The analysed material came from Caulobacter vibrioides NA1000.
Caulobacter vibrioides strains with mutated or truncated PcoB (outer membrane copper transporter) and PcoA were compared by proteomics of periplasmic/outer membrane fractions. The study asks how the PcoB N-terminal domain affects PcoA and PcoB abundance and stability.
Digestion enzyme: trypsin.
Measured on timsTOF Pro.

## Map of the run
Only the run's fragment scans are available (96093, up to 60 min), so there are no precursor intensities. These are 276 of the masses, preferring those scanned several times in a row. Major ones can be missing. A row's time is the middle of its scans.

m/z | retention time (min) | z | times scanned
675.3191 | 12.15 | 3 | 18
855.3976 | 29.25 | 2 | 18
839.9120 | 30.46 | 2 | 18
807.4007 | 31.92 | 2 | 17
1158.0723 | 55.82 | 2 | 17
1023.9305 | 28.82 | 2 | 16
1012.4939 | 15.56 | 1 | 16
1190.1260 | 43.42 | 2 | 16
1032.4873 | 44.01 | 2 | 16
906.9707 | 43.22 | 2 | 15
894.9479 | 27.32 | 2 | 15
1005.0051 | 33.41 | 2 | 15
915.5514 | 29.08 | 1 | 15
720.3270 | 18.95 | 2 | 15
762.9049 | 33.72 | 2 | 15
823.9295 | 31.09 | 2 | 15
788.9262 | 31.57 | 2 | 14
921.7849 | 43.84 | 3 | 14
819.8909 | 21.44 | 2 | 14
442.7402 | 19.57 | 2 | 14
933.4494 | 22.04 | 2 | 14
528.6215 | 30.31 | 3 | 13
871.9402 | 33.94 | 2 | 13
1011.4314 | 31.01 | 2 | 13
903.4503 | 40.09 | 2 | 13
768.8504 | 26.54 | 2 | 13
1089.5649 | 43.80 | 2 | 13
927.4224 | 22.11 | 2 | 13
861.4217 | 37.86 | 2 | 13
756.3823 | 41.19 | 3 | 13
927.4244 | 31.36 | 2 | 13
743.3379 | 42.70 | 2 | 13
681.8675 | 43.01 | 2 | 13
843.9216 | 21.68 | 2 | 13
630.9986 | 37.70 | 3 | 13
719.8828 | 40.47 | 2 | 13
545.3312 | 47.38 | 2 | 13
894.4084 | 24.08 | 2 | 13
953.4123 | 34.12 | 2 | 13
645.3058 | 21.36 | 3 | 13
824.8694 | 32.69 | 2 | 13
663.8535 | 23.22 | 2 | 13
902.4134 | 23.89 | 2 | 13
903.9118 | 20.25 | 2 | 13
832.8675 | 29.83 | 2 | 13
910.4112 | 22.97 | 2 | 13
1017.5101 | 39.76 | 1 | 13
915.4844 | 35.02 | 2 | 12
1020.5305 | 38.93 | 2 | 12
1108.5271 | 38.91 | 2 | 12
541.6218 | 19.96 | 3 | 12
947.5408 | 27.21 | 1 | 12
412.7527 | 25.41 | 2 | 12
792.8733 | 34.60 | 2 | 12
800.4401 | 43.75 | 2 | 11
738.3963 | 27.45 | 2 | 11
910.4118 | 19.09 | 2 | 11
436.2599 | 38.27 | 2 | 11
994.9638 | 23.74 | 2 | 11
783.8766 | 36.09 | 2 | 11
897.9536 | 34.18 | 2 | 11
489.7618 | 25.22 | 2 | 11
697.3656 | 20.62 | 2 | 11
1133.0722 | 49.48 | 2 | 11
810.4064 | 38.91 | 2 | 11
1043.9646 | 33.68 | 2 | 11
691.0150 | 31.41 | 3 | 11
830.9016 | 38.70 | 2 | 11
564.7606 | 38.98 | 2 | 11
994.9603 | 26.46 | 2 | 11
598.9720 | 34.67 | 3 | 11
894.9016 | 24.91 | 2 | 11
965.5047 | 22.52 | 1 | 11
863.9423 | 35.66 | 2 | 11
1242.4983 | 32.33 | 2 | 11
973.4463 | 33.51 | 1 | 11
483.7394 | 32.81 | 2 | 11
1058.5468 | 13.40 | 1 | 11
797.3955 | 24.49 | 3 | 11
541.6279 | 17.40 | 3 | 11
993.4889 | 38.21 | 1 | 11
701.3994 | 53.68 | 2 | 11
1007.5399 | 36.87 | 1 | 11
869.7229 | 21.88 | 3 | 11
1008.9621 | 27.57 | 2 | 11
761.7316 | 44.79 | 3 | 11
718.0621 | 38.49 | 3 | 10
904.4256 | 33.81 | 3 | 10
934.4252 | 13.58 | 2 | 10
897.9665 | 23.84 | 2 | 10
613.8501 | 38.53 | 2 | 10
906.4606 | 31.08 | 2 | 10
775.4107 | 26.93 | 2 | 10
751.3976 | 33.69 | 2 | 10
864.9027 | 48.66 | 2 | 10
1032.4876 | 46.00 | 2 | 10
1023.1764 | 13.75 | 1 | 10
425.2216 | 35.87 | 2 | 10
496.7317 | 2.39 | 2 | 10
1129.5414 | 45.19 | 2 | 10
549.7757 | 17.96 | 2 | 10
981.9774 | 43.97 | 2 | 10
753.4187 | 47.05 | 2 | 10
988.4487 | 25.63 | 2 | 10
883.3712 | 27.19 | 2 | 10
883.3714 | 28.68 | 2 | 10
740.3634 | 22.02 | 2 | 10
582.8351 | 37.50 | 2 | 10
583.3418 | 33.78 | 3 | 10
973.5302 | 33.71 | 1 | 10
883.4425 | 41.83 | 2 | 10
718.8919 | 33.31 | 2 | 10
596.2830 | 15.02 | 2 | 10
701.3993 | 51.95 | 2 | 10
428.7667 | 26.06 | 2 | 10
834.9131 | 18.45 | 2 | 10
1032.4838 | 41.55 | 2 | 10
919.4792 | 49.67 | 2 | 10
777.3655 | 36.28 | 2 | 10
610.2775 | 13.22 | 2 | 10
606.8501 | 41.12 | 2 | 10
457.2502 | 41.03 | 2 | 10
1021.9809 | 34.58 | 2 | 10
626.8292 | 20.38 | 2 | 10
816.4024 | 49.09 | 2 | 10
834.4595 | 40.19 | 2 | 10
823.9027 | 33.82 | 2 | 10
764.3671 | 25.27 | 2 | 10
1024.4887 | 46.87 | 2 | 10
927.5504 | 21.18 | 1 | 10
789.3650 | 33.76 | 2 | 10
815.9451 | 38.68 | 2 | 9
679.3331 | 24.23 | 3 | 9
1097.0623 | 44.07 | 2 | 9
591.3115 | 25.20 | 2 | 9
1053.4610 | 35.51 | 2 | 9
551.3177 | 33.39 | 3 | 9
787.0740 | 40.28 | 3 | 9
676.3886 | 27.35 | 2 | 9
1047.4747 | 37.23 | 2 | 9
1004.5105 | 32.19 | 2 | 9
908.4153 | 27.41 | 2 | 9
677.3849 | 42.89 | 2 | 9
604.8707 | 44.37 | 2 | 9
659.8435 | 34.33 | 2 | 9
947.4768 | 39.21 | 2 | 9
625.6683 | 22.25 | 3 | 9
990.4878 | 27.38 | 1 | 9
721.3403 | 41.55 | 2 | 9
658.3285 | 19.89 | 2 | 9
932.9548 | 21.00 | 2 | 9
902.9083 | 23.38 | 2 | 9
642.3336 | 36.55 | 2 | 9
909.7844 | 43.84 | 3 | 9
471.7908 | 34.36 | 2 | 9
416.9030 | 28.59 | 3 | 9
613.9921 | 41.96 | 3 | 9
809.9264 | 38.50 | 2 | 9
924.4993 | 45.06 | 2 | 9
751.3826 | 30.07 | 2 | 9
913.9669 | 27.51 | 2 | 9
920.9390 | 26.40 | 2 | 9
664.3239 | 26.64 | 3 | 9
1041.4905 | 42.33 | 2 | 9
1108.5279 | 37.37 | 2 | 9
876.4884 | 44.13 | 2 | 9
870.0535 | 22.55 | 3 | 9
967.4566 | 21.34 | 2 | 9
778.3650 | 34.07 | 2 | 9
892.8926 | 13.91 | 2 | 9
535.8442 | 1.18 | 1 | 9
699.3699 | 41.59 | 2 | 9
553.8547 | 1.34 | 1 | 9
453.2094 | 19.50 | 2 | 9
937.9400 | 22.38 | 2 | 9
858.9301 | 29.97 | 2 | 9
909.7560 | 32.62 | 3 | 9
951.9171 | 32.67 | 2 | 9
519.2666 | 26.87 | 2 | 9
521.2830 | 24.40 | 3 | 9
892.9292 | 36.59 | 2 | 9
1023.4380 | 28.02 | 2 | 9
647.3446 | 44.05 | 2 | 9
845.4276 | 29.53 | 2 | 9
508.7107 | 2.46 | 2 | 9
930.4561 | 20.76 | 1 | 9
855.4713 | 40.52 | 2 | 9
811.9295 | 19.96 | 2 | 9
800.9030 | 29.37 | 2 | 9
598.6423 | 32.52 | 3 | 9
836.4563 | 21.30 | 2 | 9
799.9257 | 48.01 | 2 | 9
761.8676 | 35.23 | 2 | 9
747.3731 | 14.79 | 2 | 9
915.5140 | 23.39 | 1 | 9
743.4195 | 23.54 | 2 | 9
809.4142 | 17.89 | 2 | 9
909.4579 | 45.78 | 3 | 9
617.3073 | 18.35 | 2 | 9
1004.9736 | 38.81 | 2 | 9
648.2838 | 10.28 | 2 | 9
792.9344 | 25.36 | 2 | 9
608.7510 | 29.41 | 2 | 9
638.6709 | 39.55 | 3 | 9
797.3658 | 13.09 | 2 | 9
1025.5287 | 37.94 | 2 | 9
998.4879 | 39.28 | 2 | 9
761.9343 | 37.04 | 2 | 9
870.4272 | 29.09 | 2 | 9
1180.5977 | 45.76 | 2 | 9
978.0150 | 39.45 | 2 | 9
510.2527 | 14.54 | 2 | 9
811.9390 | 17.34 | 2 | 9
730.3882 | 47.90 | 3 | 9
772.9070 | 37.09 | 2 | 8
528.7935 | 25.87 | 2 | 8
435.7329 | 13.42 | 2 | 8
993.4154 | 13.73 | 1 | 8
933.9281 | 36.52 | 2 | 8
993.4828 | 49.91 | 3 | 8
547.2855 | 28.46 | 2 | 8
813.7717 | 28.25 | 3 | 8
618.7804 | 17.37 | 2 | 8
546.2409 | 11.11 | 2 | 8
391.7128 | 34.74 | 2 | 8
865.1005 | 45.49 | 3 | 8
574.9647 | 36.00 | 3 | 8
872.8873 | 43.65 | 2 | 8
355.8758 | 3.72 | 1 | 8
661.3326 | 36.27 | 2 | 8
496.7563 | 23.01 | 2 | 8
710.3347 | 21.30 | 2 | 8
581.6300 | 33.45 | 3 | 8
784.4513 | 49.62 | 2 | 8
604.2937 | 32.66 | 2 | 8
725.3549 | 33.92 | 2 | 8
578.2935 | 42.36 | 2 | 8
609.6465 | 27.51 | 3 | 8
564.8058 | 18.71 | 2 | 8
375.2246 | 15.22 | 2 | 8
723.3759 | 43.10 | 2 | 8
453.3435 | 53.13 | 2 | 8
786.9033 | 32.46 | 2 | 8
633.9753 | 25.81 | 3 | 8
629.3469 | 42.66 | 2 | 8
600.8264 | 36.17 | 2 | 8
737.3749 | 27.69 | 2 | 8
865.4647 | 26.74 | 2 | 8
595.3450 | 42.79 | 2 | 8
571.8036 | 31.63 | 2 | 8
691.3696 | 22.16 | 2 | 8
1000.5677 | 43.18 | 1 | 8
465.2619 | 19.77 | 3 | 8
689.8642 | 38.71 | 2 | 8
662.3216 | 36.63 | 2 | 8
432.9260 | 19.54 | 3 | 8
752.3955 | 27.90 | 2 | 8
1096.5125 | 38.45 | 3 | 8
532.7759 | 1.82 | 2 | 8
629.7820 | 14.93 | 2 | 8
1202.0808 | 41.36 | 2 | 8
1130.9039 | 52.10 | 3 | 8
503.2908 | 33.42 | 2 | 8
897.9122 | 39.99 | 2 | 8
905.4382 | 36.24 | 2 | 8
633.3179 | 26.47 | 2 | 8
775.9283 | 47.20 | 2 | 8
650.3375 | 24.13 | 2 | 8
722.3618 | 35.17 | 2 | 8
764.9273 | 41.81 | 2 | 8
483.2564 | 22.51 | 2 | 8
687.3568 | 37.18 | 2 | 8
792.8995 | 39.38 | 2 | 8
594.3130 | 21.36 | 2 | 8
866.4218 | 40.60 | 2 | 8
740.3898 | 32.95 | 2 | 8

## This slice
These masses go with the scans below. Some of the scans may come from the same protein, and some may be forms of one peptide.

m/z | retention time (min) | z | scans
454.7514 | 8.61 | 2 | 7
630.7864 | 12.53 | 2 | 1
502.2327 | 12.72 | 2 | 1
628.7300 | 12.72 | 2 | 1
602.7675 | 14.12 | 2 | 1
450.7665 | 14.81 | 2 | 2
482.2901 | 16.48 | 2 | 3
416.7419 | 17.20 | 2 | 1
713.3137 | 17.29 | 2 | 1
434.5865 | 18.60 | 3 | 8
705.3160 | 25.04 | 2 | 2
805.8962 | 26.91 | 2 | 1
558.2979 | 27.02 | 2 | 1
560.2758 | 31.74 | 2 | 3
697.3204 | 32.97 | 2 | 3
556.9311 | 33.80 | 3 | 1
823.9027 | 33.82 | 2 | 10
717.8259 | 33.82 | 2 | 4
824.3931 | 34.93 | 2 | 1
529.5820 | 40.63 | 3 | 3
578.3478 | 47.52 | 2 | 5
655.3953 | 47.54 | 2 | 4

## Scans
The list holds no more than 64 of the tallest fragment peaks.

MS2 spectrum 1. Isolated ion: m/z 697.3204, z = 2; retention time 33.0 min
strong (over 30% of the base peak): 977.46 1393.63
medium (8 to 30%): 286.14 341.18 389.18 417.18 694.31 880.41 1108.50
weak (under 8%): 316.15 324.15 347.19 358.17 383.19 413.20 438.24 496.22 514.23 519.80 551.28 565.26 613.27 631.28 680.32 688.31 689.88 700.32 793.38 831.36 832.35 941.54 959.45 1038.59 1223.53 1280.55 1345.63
Annotated peaks: 347.19: y3 +AEK | 565.26: y5 +SM | 694.31: y6 +E | 793.38: y7 +V | 880.41: y8 +S | 977.46: y9 +P | 1108.50: y10 +M | 1223.53: y11 +D | 1280.55: y12 +G | 286.14: b3 +LGD | 417.18: b4 +M | 514.23: b5 +P | 959.45: y9-H2O | 496.22: b5-H2O | 389.18: a4 | 688.31: precursor-H2O 2+ | 1393.63: precursor | 316.15: int(SVE) | 413.20: int(PSVE) | 631.28: int(PSVESM)
Candidate peptides:
  LGDMPSVESMAEK (prob. 99%)

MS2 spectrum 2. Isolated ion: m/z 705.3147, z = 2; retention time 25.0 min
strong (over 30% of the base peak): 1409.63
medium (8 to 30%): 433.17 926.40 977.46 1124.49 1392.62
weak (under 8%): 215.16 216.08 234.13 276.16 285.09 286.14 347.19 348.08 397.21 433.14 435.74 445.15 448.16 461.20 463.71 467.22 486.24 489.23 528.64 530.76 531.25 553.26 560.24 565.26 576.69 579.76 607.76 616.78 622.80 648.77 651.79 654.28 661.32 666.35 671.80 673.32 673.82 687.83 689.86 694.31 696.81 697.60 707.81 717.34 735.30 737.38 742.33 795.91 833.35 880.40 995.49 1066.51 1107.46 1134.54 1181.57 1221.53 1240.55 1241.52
Relative to scan 1, this peptide measures about 15.99 Da heavier. Shared peaks include scan 1's b3, y3, y5, y6, y8 and y9. Moved by the same mass: that scan's b4 to 433.17, y10 to 1124.49.
Annotated peaks: 276.16: y2 +EK | 347.19: y3 +A | 565.26: y5 +SM | 694.31: y6 +E | 880.40: y8 +SV | 977.46: y9 +P | 489.23: y9 2+ | 1124.49: y10 +M(ox) | 648.77: y12 2+ +GD | 286.14: b3 +LGD | 433.17: b4 +M(ox) | 1107.46: y10-NH3 | 616.78: y12-CH4SO 2+ | 553.26: b6-CH4SO | 673.32: precursor-CH4SO 2+ | 696.81: precursor-NH3 2+ | 1409.63: precursor | 673.82: precursor-CH4SO 2+ iso1
Candidate peptides:
  LGDM(ox)PSVESMAEK (prob. 99%)

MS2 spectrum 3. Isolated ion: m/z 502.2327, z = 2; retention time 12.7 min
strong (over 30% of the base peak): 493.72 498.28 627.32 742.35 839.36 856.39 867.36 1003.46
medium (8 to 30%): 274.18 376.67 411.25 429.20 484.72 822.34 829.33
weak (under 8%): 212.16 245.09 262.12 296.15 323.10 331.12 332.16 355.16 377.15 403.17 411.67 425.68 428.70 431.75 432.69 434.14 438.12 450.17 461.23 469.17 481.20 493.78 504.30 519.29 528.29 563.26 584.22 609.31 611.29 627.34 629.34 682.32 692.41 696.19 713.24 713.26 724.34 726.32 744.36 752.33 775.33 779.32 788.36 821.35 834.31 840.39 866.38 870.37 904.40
Annotated peaks: 274.18: y2 +VR | 411.25: y3 +H | 498.28: y4 +S | 627.32: y5 +E | 742.35: y6 +D | 856.39: y7 +N | 428.70: y7 2+ | 262.12: b2 +FN | 377.15: b3 +D | 609.31: y5-H2O | 724.34: y6-H2O | 839.36: y7-NH3 | 245.09: b2-NH3 | 713.26: b6-NH3 | 493.72: precursor-NH3 2+ | 1003.46: precursor | 469.17: int(DESH)
Candidate peptides:
  FNDESHVR (prob. 99%)

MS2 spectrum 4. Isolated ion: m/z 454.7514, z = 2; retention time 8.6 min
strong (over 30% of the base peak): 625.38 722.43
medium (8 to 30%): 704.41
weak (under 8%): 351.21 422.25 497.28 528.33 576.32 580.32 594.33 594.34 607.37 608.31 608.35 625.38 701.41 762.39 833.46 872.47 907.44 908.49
Annotated peaks: 528.33: y5 | 625.38: y6 +P | 722.43: y7 +P | 608.31: b6 | 762.39: b8 +PG | 608.35: y6-NH3 | 833.46: y8-H2O | 580.32: a6 | 908.49: precursor | 422.25: int(PPRA) | 576.32: int(PPRAPG)
Candidate peptides:
  GEPPRAPGK (prob. 99%)

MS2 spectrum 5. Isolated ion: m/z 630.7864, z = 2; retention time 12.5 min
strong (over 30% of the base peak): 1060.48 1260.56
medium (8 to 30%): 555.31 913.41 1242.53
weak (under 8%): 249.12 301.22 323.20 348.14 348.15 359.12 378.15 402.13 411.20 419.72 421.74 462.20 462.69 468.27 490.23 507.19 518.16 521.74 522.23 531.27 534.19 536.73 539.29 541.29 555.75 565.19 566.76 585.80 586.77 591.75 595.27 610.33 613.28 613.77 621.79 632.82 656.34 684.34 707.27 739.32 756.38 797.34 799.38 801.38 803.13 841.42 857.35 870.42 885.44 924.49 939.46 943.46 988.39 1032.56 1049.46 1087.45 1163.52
Annotated peaks: 468.27: y3 +H(cam)VR | 555.31: y4 +S | 684.34: y5 +E | 799.38: y6 +D | 913.41: y7 +N | 1060.48: y8 +F | 595.27: y9 2+ +E | 348.15: b3 +AEF | 462.20: b4 +N | 521.74: y8-H2O 2+ | 522.23: y8-NH3 2+ | 621.79: precursor-H2O 2+ | 1260.56: precursor | 359.12: int(NDE)
Candidate peptides:
  AEFNDESH(cam)VR (prob. 70%)

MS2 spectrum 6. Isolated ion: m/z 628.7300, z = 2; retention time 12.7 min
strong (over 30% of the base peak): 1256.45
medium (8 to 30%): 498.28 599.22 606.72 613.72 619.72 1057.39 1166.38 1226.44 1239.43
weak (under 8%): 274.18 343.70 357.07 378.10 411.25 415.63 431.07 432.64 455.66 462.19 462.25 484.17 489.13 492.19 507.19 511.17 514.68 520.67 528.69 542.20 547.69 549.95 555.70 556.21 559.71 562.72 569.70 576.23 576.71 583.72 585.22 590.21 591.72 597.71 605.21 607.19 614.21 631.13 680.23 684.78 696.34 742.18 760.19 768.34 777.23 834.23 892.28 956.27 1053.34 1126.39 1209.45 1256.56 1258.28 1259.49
Annotated peaks: 274.18: y2 +VR | 411.25: y3 +H | 498.28: y4 +S | 680.23: y5 +E(fe) | 528.69: y8 2+ +FND | 462.19: b4 | 777.23: y6-H2O | 892.28: y7-NH3 | 619.72: precursor-H2O 2+ | 1256.45: precursor
Candidate peptides:
  AEFNDESHVR plus an iron(III) ion in place of three protons (+52.911 Da), site not determined (prob. 40%)

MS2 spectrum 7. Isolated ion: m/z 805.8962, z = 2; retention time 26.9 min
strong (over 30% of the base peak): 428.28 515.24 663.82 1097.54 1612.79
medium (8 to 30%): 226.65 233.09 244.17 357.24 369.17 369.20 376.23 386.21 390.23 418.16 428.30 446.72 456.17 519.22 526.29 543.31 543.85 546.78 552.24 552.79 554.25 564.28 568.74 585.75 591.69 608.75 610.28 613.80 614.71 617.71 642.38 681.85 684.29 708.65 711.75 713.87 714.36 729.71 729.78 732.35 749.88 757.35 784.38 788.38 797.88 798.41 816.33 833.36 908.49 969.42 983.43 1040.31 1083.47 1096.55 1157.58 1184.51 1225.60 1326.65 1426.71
Annotated peaks: 244.17: y2 +PK | 357.24: y3 +L | 428.28: y4 +A | 543.31: y5 +D | 642.38: y6 +V | 390.23: y7 2+ +H | 908.49: y8 +E | 1096.55: y10 +GM | 1225.60: y11 +E | 1326.65: y12 +T | 663.82: y12 2+ | 386.21: b4 | 515.24: b5 +E | 969.42: b9 | 526.29: y5-NH3 | 369.17: b4-NH3 | 554.25: b6-H2O
Candidate peptides:
  GQVTEGMEHVDALPK (prob. 99%)

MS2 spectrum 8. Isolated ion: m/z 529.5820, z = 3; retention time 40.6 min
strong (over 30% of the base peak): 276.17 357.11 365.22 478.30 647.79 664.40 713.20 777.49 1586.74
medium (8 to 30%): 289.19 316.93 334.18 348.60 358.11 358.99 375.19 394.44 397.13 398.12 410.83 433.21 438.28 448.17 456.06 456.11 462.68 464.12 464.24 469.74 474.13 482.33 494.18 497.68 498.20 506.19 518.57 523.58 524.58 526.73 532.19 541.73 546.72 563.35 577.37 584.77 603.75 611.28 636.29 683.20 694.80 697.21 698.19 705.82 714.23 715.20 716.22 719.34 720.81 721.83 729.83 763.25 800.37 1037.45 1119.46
Annotated peaks: nothing assigned
Candidate peptides: no peptide assigned

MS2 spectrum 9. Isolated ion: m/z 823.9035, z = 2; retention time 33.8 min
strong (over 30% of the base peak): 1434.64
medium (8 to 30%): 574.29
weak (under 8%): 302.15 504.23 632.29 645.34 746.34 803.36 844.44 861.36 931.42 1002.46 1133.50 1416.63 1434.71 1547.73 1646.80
Annotated peaks: 574.29: y6 | 746.34: y8 +GD | 803.36: y9 +G | 931.42: y10 +Q | 1002.46: y11 +A | 1133.50: y12 +M | 1434.64: y15 +PGF | 1547.73: y16 +I | 645.34: b6 | 844.44: b8 +AQ | 1416.63: y15-H2O | 1646.80: precursor | 302.15: int(PGF) | 504.23: int(PGFMA) | 632.29: int(PGFMAQ)
Candidate peptides:
  VIPGFMAQGGDPSGTGR (prob. 99%)

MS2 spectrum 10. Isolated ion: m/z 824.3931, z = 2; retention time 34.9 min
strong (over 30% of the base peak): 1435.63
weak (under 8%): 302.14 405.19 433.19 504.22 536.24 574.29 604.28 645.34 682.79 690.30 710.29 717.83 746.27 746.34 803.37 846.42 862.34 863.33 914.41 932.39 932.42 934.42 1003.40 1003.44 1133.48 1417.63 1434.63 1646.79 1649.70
Compared with scan 9, this peptide measures about 0.98 Da heavier. Recurring here: scan 9's b6, y6, y8 and y9. Shifted by that mass: that scan's y10 to 932.39, y11 to 1003.44, y15 to 1435.63.
Annotated peaks: 574.29: y6 | 746.34: y8 +GD | 803.37: y9 +G | 932.39: y10 +Q(deam) | 1003.44: y11 +A | 1435.63: y15 | 645.34: b6 | 914.41: y10-H2O | 1417.63: y15-H2O | 433.19: int(PGFM) | 504.22: int(PGFMA)
Candidate peptides:
  VIPGFMAQ(deam)GGDPSGTGR (prob. 90%)

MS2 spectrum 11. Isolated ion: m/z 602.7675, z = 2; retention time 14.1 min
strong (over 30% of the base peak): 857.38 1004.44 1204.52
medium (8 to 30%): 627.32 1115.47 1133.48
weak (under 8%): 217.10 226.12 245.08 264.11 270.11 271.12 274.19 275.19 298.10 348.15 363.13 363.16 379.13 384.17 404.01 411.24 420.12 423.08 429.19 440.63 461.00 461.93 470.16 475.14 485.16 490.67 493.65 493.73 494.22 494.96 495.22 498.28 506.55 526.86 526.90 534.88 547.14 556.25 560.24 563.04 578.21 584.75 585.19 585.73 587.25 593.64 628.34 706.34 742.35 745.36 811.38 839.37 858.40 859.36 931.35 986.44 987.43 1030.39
Against scan 3, this peptide measures about 201.07 Da heavier. Recurring here: that scan's y2, y3, y4, y5 and y6. Moved by the same mass: scan 3's b3 to 578.21 (b5 here).
Annotated peaks: 274.19: y2 +VR | 411.24: y3 +H | 498.28: y4 +S | 627.32: y5 +E | 742.35: y6 +D | 857.38: y7 +N(deam) | 429.19: y7 2+ | 1004.44: y8 +F | 1133.48: y9 +E | 348.15: b3 +AEF | 578.21: b5 +N(deam)D | 931.35: b8 +ESH | 363.16: y6-NH3 2+ | 839.37: y7-H2O | 986.44: y8-H2O | 987.43: y8-NH3 | 494.22: y8-NH3 2+ | 1115.47: y9-H2O | 1204.52: precursor | 245.08: int(DE)
Candidate peptides:
  AEFN(deam)DESHVR (prob. 99%)

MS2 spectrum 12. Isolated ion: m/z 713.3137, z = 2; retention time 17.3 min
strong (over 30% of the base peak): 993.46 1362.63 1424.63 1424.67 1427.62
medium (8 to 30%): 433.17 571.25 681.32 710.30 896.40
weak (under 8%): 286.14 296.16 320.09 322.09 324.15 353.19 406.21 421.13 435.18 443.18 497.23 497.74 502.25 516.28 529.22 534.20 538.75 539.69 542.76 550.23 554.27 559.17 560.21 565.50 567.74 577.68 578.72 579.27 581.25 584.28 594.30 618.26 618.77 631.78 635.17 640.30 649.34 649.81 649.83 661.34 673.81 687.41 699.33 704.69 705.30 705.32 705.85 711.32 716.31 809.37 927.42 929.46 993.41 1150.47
Against scan 2, this peptide measures about 16.00 Da heavier. The peaks in common include that scan's b3 and b4. Shifted by that mass, divided by the ion's charge: that scan's y5 to 581.25, y6 to 710.30, y8 to 896.40, y9 to 993.46, y9 2+ to 497.23.
Annotated peaks: 581.25: y5 | 710.30: y6 +E | 809.37: y7 +V | 896.40: y8 +S | 993.46: y9 +P | 497.23: y9 2+ | 286.14: b3 +LGD | 433.17: b4 +M(ox) | 1150.47: b11 | 929.46: y9-CH4SO | 681.32: precursor-CH4SO 2+ | 320.09: int(GDM(ox))
Candidate peptides:
  LGDM(ox)PSVESM(ox)AEK (prob. 99%)

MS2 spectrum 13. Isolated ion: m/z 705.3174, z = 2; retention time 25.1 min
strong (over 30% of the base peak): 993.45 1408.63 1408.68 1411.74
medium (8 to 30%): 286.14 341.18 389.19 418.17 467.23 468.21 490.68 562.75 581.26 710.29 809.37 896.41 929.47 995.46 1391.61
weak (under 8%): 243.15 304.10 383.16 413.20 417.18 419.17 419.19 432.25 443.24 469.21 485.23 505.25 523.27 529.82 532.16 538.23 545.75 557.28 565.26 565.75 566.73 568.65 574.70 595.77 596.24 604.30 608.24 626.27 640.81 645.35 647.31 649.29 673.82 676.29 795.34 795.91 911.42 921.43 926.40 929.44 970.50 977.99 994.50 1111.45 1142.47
Compared with scan 12, this peptide measures about 15.99 Da lighter. Shared peaks include that scan's b3, y5, y6, y7, y8 and y9. Moved by the same mass: scan 12's b4 to 417.18.
Annotated peaks: 581.26: y5 | 710.29: y6 +E | 809.37: y7 +V | 896.41: y8 +S | 993.45: y9 +P | 562.75: y10 2+ +M | 286.14: b3 +LGD | 417.18: b4 +M | 304.10: int(GDM)
Candidate peptides:
  LGDMPSVESM(ox)AEK (prob. 99%)

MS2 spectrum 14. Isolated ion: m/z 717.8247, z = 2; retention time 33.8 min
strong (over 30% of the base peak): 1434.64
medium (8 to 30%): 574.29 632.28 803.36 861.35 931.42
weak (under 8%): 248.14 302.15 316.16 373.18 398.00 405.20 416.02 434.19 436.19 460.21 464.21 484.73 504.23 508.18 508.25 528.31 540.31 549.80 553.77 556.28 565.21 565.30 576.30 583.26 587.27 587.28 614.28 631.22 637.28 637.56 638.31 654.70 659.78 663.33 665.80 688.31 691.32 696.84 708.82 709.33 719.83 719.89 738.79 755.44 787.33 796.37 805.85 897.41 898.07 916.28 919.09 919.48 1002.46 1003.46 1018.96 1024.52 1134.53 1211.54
Compared with scan 9, this peptide measures about 212.16 Da lighter. Recurring here: scan 9's y6, y9, y10 and y11. Shifted by that mass: scan 9's b8 to 632.28 (b6 here).
Annotated peaks: 574.29: y6 | 803.36: y9 +GGD | 931.42: y10 +Q | 1002.46: y11 +A | 302.15: b3 +PGF | 504.23: b5 +MA | 632.28: b6 +Q | 861.35: b9 +GGD | 316.16: y3-NH3 | 373.18: y4-NH3 | 460.21: y5-NH3 | 556.28: y6-H2O | 614.28: b6-H2O | 708.82: precursor-H2O 2+ | 1434.64: precursor | 709.33: precursor-H2O 2+ iso1
Candidate peptides:
  PGFMAQGGDPSGTGR (prob. 90%)

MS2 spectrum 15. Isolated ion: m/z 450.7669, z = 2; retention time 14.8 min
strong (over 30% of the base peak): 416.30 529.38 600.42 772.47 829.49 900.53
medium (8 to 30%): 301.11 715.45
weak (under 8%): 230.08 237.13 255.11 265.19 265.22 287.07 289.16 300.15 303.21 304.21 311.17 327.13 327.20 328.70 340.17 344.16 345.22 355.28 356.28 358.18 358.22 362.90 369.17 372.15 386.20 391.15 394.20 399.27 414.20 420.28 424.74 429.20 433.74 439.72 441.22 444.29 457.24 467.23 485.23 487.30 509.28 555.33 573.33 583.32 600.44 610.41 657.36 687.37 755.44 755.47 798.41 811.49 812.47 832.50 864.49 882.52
Annotated peaks: 303.21: y2 +KR | 416.30: y3 +L | 529.38: y4 +L | 265.19: y4 2+ | 600.42: y5 +A | 715.45: y6 +D | 358.22: y6 2+ | 772.47: y7 +G | 829.49: y8 +G | 301.11: b4 | 372.15: b5 +A | 485.23: b6 +L | 399.27: y3-NH3 | 755.44: y7-NH3 | 811.49: y8-H2O | 812.47: y8-NH3 | 467.23: b6-H2O | 344.16: a5 | 457.24: a6 | 900.53: precursor | 230.08: int(GGD) | 300.15: int(DAL)
Candidate peptides:
  AGGDALLKR (prob. 99%)

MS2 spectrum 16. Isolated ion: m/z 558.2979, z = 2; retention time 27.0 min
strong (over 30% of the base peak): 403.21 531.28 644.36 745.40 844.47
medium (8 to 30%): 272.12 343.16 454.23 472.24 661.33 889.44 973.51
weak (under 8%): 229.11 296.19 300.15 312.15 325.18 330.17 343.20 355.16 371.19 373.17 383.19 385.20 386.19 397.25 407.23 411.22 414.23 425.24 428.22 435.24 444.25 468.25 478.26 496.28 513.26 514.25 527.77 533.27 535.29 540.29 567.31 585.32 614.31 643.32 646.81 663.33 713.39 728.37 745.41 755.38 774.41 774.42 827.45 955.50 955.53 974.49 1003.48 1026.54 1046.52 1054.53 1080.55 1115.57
Annotated peaks: 403.21: y3 +PMR | 644.36: y5 +LQ | 745.40: y6 +T | 844.47: y7 +V | 973.51: y8 +E | 272.12: b3 +AAE | 371.19: b4 +V | 472.24: b5 +T | 585.32: b6 +L | 713.39: b7 +Q | 385.20: y3-H2O | 386.19: y3-NH3 | 513.26: y4-H2O | 514.25: y4-NH3 | 728.37: y6-NH3 | 955.50: y8-H2O | 478.26: y8-H2O 2+ | 1026.54: y9-H2O | 454.23: b5-H2O | 567.31: b6-H2O | 343.20: a4 | 300.15: int(AEV)
Candidate peptides:
  AAEVTLQPMR (prob. 99%)
Probably mixed in: LNDLEPPYR, charge 2, m/z 558.79; its peaks: 343.16: b3 | 435.24: y3 | 661.33: y5 | 774.41: y6 | 889.44: y7 | 1003.48: y8

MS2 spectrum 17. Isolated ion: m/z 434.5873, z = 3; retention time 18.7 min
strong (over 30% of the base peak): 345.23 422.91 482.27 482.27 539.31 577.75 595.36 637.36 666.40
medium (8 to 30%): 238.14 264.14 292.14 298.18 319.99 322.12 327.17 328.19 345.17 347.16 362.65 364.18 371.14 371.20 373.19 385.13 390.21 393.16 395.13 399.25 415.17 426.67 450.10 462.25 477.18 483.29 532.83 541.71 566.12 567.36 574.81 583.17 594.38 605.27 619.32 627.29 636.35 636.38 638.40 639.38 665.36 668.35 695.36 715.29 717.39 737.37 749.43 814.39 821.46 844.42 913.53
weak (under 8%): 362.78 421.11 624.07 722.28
Annotated peaks: 345.23: y3 +VAR | 539.31: y5 +GH | 636.35: y6 +P | 482.27: b4 | 595.36: b5 +L | 298.18: b5 2+ | 666.40: b6 +A | 619.32: y6-NH3 | 567.36: a5 | 638.40: a6 | 292.14: int(PGH) | 462.25: int(PGHVA)
Candidate peptides:
  LRPDLAPGHVAR (prob. 90%)

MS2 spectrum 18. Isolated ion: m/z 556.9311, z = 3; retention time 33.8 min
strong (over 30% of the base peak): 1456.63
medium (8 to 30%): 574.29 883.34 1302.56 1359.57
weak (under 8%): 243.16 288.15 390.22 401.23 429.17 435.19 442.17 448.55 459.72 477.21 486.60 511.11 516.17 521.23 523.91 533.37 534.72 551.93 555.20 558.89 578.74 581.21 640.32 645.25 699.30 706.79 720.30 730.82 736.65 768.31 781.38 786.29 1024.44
Annotated peaks: 574.29: y6 | 768.31: y8 +GD(na) | 477.21: y10 2+ +QG | 1024.44: y11 +A | 1302.56: y13 +FM | 1359.57: y14 +G | 1456.63: y15 +P | 523.91: y16 3+ +I | 720.30: y15-NH3 2+
Candidate peptides:
  VIPGFMAQGGDPSGTGR + a sodium ion in place of a proton (+21.982 Da) (site open) (prob. 40%)

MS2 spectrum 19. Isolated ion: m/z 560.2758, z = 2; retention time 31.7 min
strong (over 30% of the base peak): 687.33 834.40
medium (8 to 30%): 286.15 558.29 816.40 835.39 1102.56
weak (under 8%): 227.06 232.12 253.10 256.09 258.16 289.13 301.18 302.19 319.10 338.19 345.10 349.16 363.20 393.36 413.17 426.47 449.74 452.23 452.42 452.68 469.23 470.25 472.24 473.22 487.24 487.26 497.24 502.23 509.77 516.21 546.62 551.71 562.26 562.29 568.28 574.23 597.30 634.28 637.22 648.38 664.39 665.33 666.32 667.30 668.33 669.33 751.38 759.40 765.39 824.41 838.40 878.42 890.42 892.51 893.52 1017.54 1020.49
Annotated peaks: 301.18: y3 +GPK | 487.26: y5 +GE | 558.29: y6 +A | 687.33: y7 +E | 834.40: y8 +F | 1020.49: y9 +W | 286.15: b2 +VW | 562.26: b4 +FE | 469.23: y5-H2O | 669.33: y7-H2O | 816.40: y8-H2O | 502.23: y9-NH3 2+ | 258.16: a2
Candidate peptides:
  VWFEAGEGPK (prob. 99%)

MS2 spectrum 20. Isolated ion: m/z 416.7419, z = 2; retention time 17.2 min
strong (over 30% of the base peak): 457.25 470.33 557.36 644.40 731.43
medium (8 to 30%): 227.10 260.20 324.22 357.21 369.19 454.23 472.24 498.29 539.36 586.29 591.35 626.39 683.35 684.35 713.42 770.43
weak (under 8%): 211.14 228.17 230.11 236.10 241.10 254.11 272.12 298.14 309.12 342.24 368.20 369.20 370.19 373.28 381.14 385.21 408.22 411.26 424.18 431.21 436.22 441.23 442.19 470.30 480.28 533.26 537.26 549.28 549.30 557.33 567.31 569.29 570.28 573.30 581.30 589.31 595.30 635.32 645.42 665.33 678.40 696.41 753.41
Annotated peaks: 260.20: y2 +LK | 373.28: y3 +I | 470.33: y4 +P | 557.36: y5 +S | 644.40: y6 +S | 731.43: y7 +S | 573.30: b6 | 539.36: y5-H2O | 626.39: y6-H2O | 713.42: y7-H2O | 357.21: y7-H2O 2+ | 442.19: b5-H2O | 385.21: int(SSPI) | 411.26: int(SPIL)
Candidate peptides:
  TSSSPILK (prob. 99%)

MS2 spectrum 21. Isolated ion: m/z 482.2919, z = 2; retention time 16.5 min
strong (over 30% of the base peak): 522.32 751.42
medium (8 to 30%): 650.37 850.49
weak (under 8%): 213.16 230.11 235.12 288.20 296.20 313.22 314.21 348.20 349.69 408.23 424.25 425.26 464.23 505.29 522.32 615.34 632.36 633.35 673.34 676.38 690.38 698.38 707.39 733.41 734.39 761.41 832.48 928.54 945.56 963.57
Annotated peaks: 288.20: y2 +IR | 425.26: y3 +H | 522.32: y4 +P | 650.37: y5 +Q | 751.42: y6 +T | 850.49: y7 +V | 213.16: b2 +LV | 314.21: b3 +T | 676.38: b6 +QPH | 408.23: y3-NH3 | 505.29: y4-NH3 | 633.35: y5-NH3 | 733.41: y6-H2O | 734.39: y6-NH3 | 832.48: y7-H2O | 296.20: b3-H2O | 424.25: b4-H2O | 963.57: precursor | 230.11: int(TQ) | 235.12: int(PH) | 348.20: int(PHI) | 464.23: int(TQPH)
Candidate peptides:
  LVTQPHIR (prob. 99%)

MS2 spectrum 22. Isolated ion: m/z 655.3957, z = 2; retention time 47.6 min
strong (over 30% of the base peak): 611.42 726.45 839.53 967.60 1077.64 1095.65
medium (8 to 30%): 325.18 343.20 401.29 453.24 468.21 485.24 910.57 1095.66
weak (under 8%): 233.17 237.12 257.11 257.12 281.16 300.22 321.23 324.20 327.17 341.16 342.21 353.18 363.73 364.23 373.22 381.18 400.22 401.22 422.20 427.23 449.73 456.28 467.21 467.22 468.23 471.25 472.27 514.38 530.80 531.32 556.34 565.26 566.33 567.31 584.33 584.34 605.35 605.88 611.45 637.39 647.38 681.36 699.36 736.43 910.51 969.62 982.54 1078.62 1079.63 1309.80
Annotated peaks: 401.29: y3 +LLR | 514.38: y4 +L | 611.42: y5 +P | 726.45: y6 +D | 363.73: y6 2+ | 839.53: y7 +L | 910.57: y8 +A | 967.60: y9 +G | 1095.65: y10 +Q | 343.20: b3 +TIQ | 400.22: b4 +G | 471.25: b5 +A | 584.34: b6 +L | 699.36: b7 +D | 1077.64: y10-H2O | 1078.62: y10-NH3 | 325.18: b3-H2O | 453.24: b5-H2O | 566.33: b6-H2O | 567.31: b6-NH3 | 681.36: b7-H2O | 556.34: a6
Candidate peptides:
  TIQGALDPLLLR (prob. 99%)

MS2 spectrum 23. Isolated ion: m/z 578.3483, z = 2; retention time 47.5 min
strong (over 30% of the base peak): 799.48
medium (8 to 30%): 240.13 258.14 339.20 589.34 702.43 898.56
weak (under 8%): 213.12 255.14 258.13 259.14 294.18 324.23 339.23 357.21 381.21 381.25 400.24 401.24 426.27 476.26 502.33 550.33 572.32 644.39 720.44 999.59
Annotated peaks: 476.26: y4 | 589.34: y5 +I | 702.43: y6 +I | 799.48: y7 +P | 400.24: y7 2+ | 898.56: y8 +V | 999.59: y9 +T | 258.14: b3 +GVT | 357.21: b4 +V | 255.14: y2-NH3 | 572.32: y5-NH3 | 240.13: b3-H2O | 339.20: b4-H2O | 381.25: int(PIIG)
Candidate peptides:
  GVTVPIIGFPR (prob. 99%)

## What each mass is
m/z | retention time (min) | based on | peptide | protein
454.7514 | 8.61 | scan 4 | GEPPRAPGK | Peptidyl-prolyl cis-trans isomerase (A0A0H3C7Y1)
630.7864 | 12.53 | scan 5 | AEFNDESH(cam)VR (uncertain) | Peptidyl-prolyl cis-trans isomerase (A0A0H3C7Y1), if the peptide is right
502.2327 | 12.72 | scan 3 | FNDESHVR | Peptidyl-prolyl cis-trans isomerase (A0A0H3C7Y1)
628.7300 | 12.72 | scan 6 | AEFNDESHVR and an iron(III) ion in place of three protons (+52.911 Da), position not fixed by the fragments (only a guess) | Peptidyl-prolyl cis-trans isomerase (A0A0H3C7Y1), if the peptide is right
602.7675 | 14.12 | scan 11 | AEFN(deam)DESHVR | Peptidyl-prolyl cis-trans isomerase (A0A0H3C7Y1)
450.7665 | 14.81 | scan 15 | AGGDALLKR | hemE
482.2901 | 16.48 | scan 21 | LVTQPHIR | hemE
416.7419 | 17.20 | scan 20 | TSSSPILK | hemE
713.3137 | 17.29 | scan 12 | LGDM(ox)PSVESM(ox)AEK | hemE
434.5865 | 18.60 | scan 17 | LRPDLAPGHVAR | Peptidyl-prolyl cis-trans isomerase (A0A0H3C7Y1)
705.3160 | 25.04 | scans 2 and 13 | LGDM(ox)PSVESMAEK | hemE
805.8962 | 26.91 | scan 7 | GQVTEGMEHVDALPK | Peptidyl-prolyl cis-trans isomerase (A0A0H3C7Y1)
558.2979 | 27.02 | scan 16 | AAEVTLQPMR | hemE
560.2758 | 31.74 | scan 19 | VWFEAGEGPK | hemE
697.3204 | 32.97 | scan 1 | LGDMPSVESMAEK | hemE
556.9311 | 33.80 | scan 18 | VIPGFMAQGGDPSGTGR with a sodium ion in place of a proton (+21.982 Da); the site is not settled (only a guess) | Peptidyl-prolyl cis-trans isomerase (A0A0H3C7Y1), if the peptide is right
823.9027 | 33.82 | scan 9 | VIPGFMAQGGDPSGTGR | Peptidyl-prolyl cis-trans isomerase (A0A0H3C7Y1)
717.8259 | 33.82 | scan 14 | PGFMAQGGDPSGTGR | Peptidyl-prolyl cis-trans isomerase (A0A0H3C7Y1)
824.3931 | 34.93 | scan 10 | VIPGFMAQ(deam)GGDPSGTGR | Peptidyl-prolyl cis-trans isomerase (A0A0H3C7Y1)
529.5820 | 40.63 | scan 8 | no label | -
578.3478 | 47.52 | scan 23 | GVTVPIIGFPR | hemE
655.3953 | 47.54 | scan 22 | TIQGALDPLLLR | hemE

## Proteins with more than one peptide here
- Scans 1, 2, 12, 13, 15, 16, 19, 20, 21, 22 and 23: 8 peptides of Uroporphyrinogen decarboxylase (hemE, B8GW41). These scans cover residues 2-9, 61-70, 94-116, 224-231, 240-250 and 287-307 of its 351 residues.
- Scans 3, 4, 7, 9, 10, 11, 14 and 17: 7 peptides of Peptidyl-prolyl cis-trans isomerase (CCNA_01655, A0A0H3C7Y1). These scans cover residues 22-33, 51-67, 77-86 and 122-145 of its 155 residues. Scans 5, 6 and 18 may belong here too.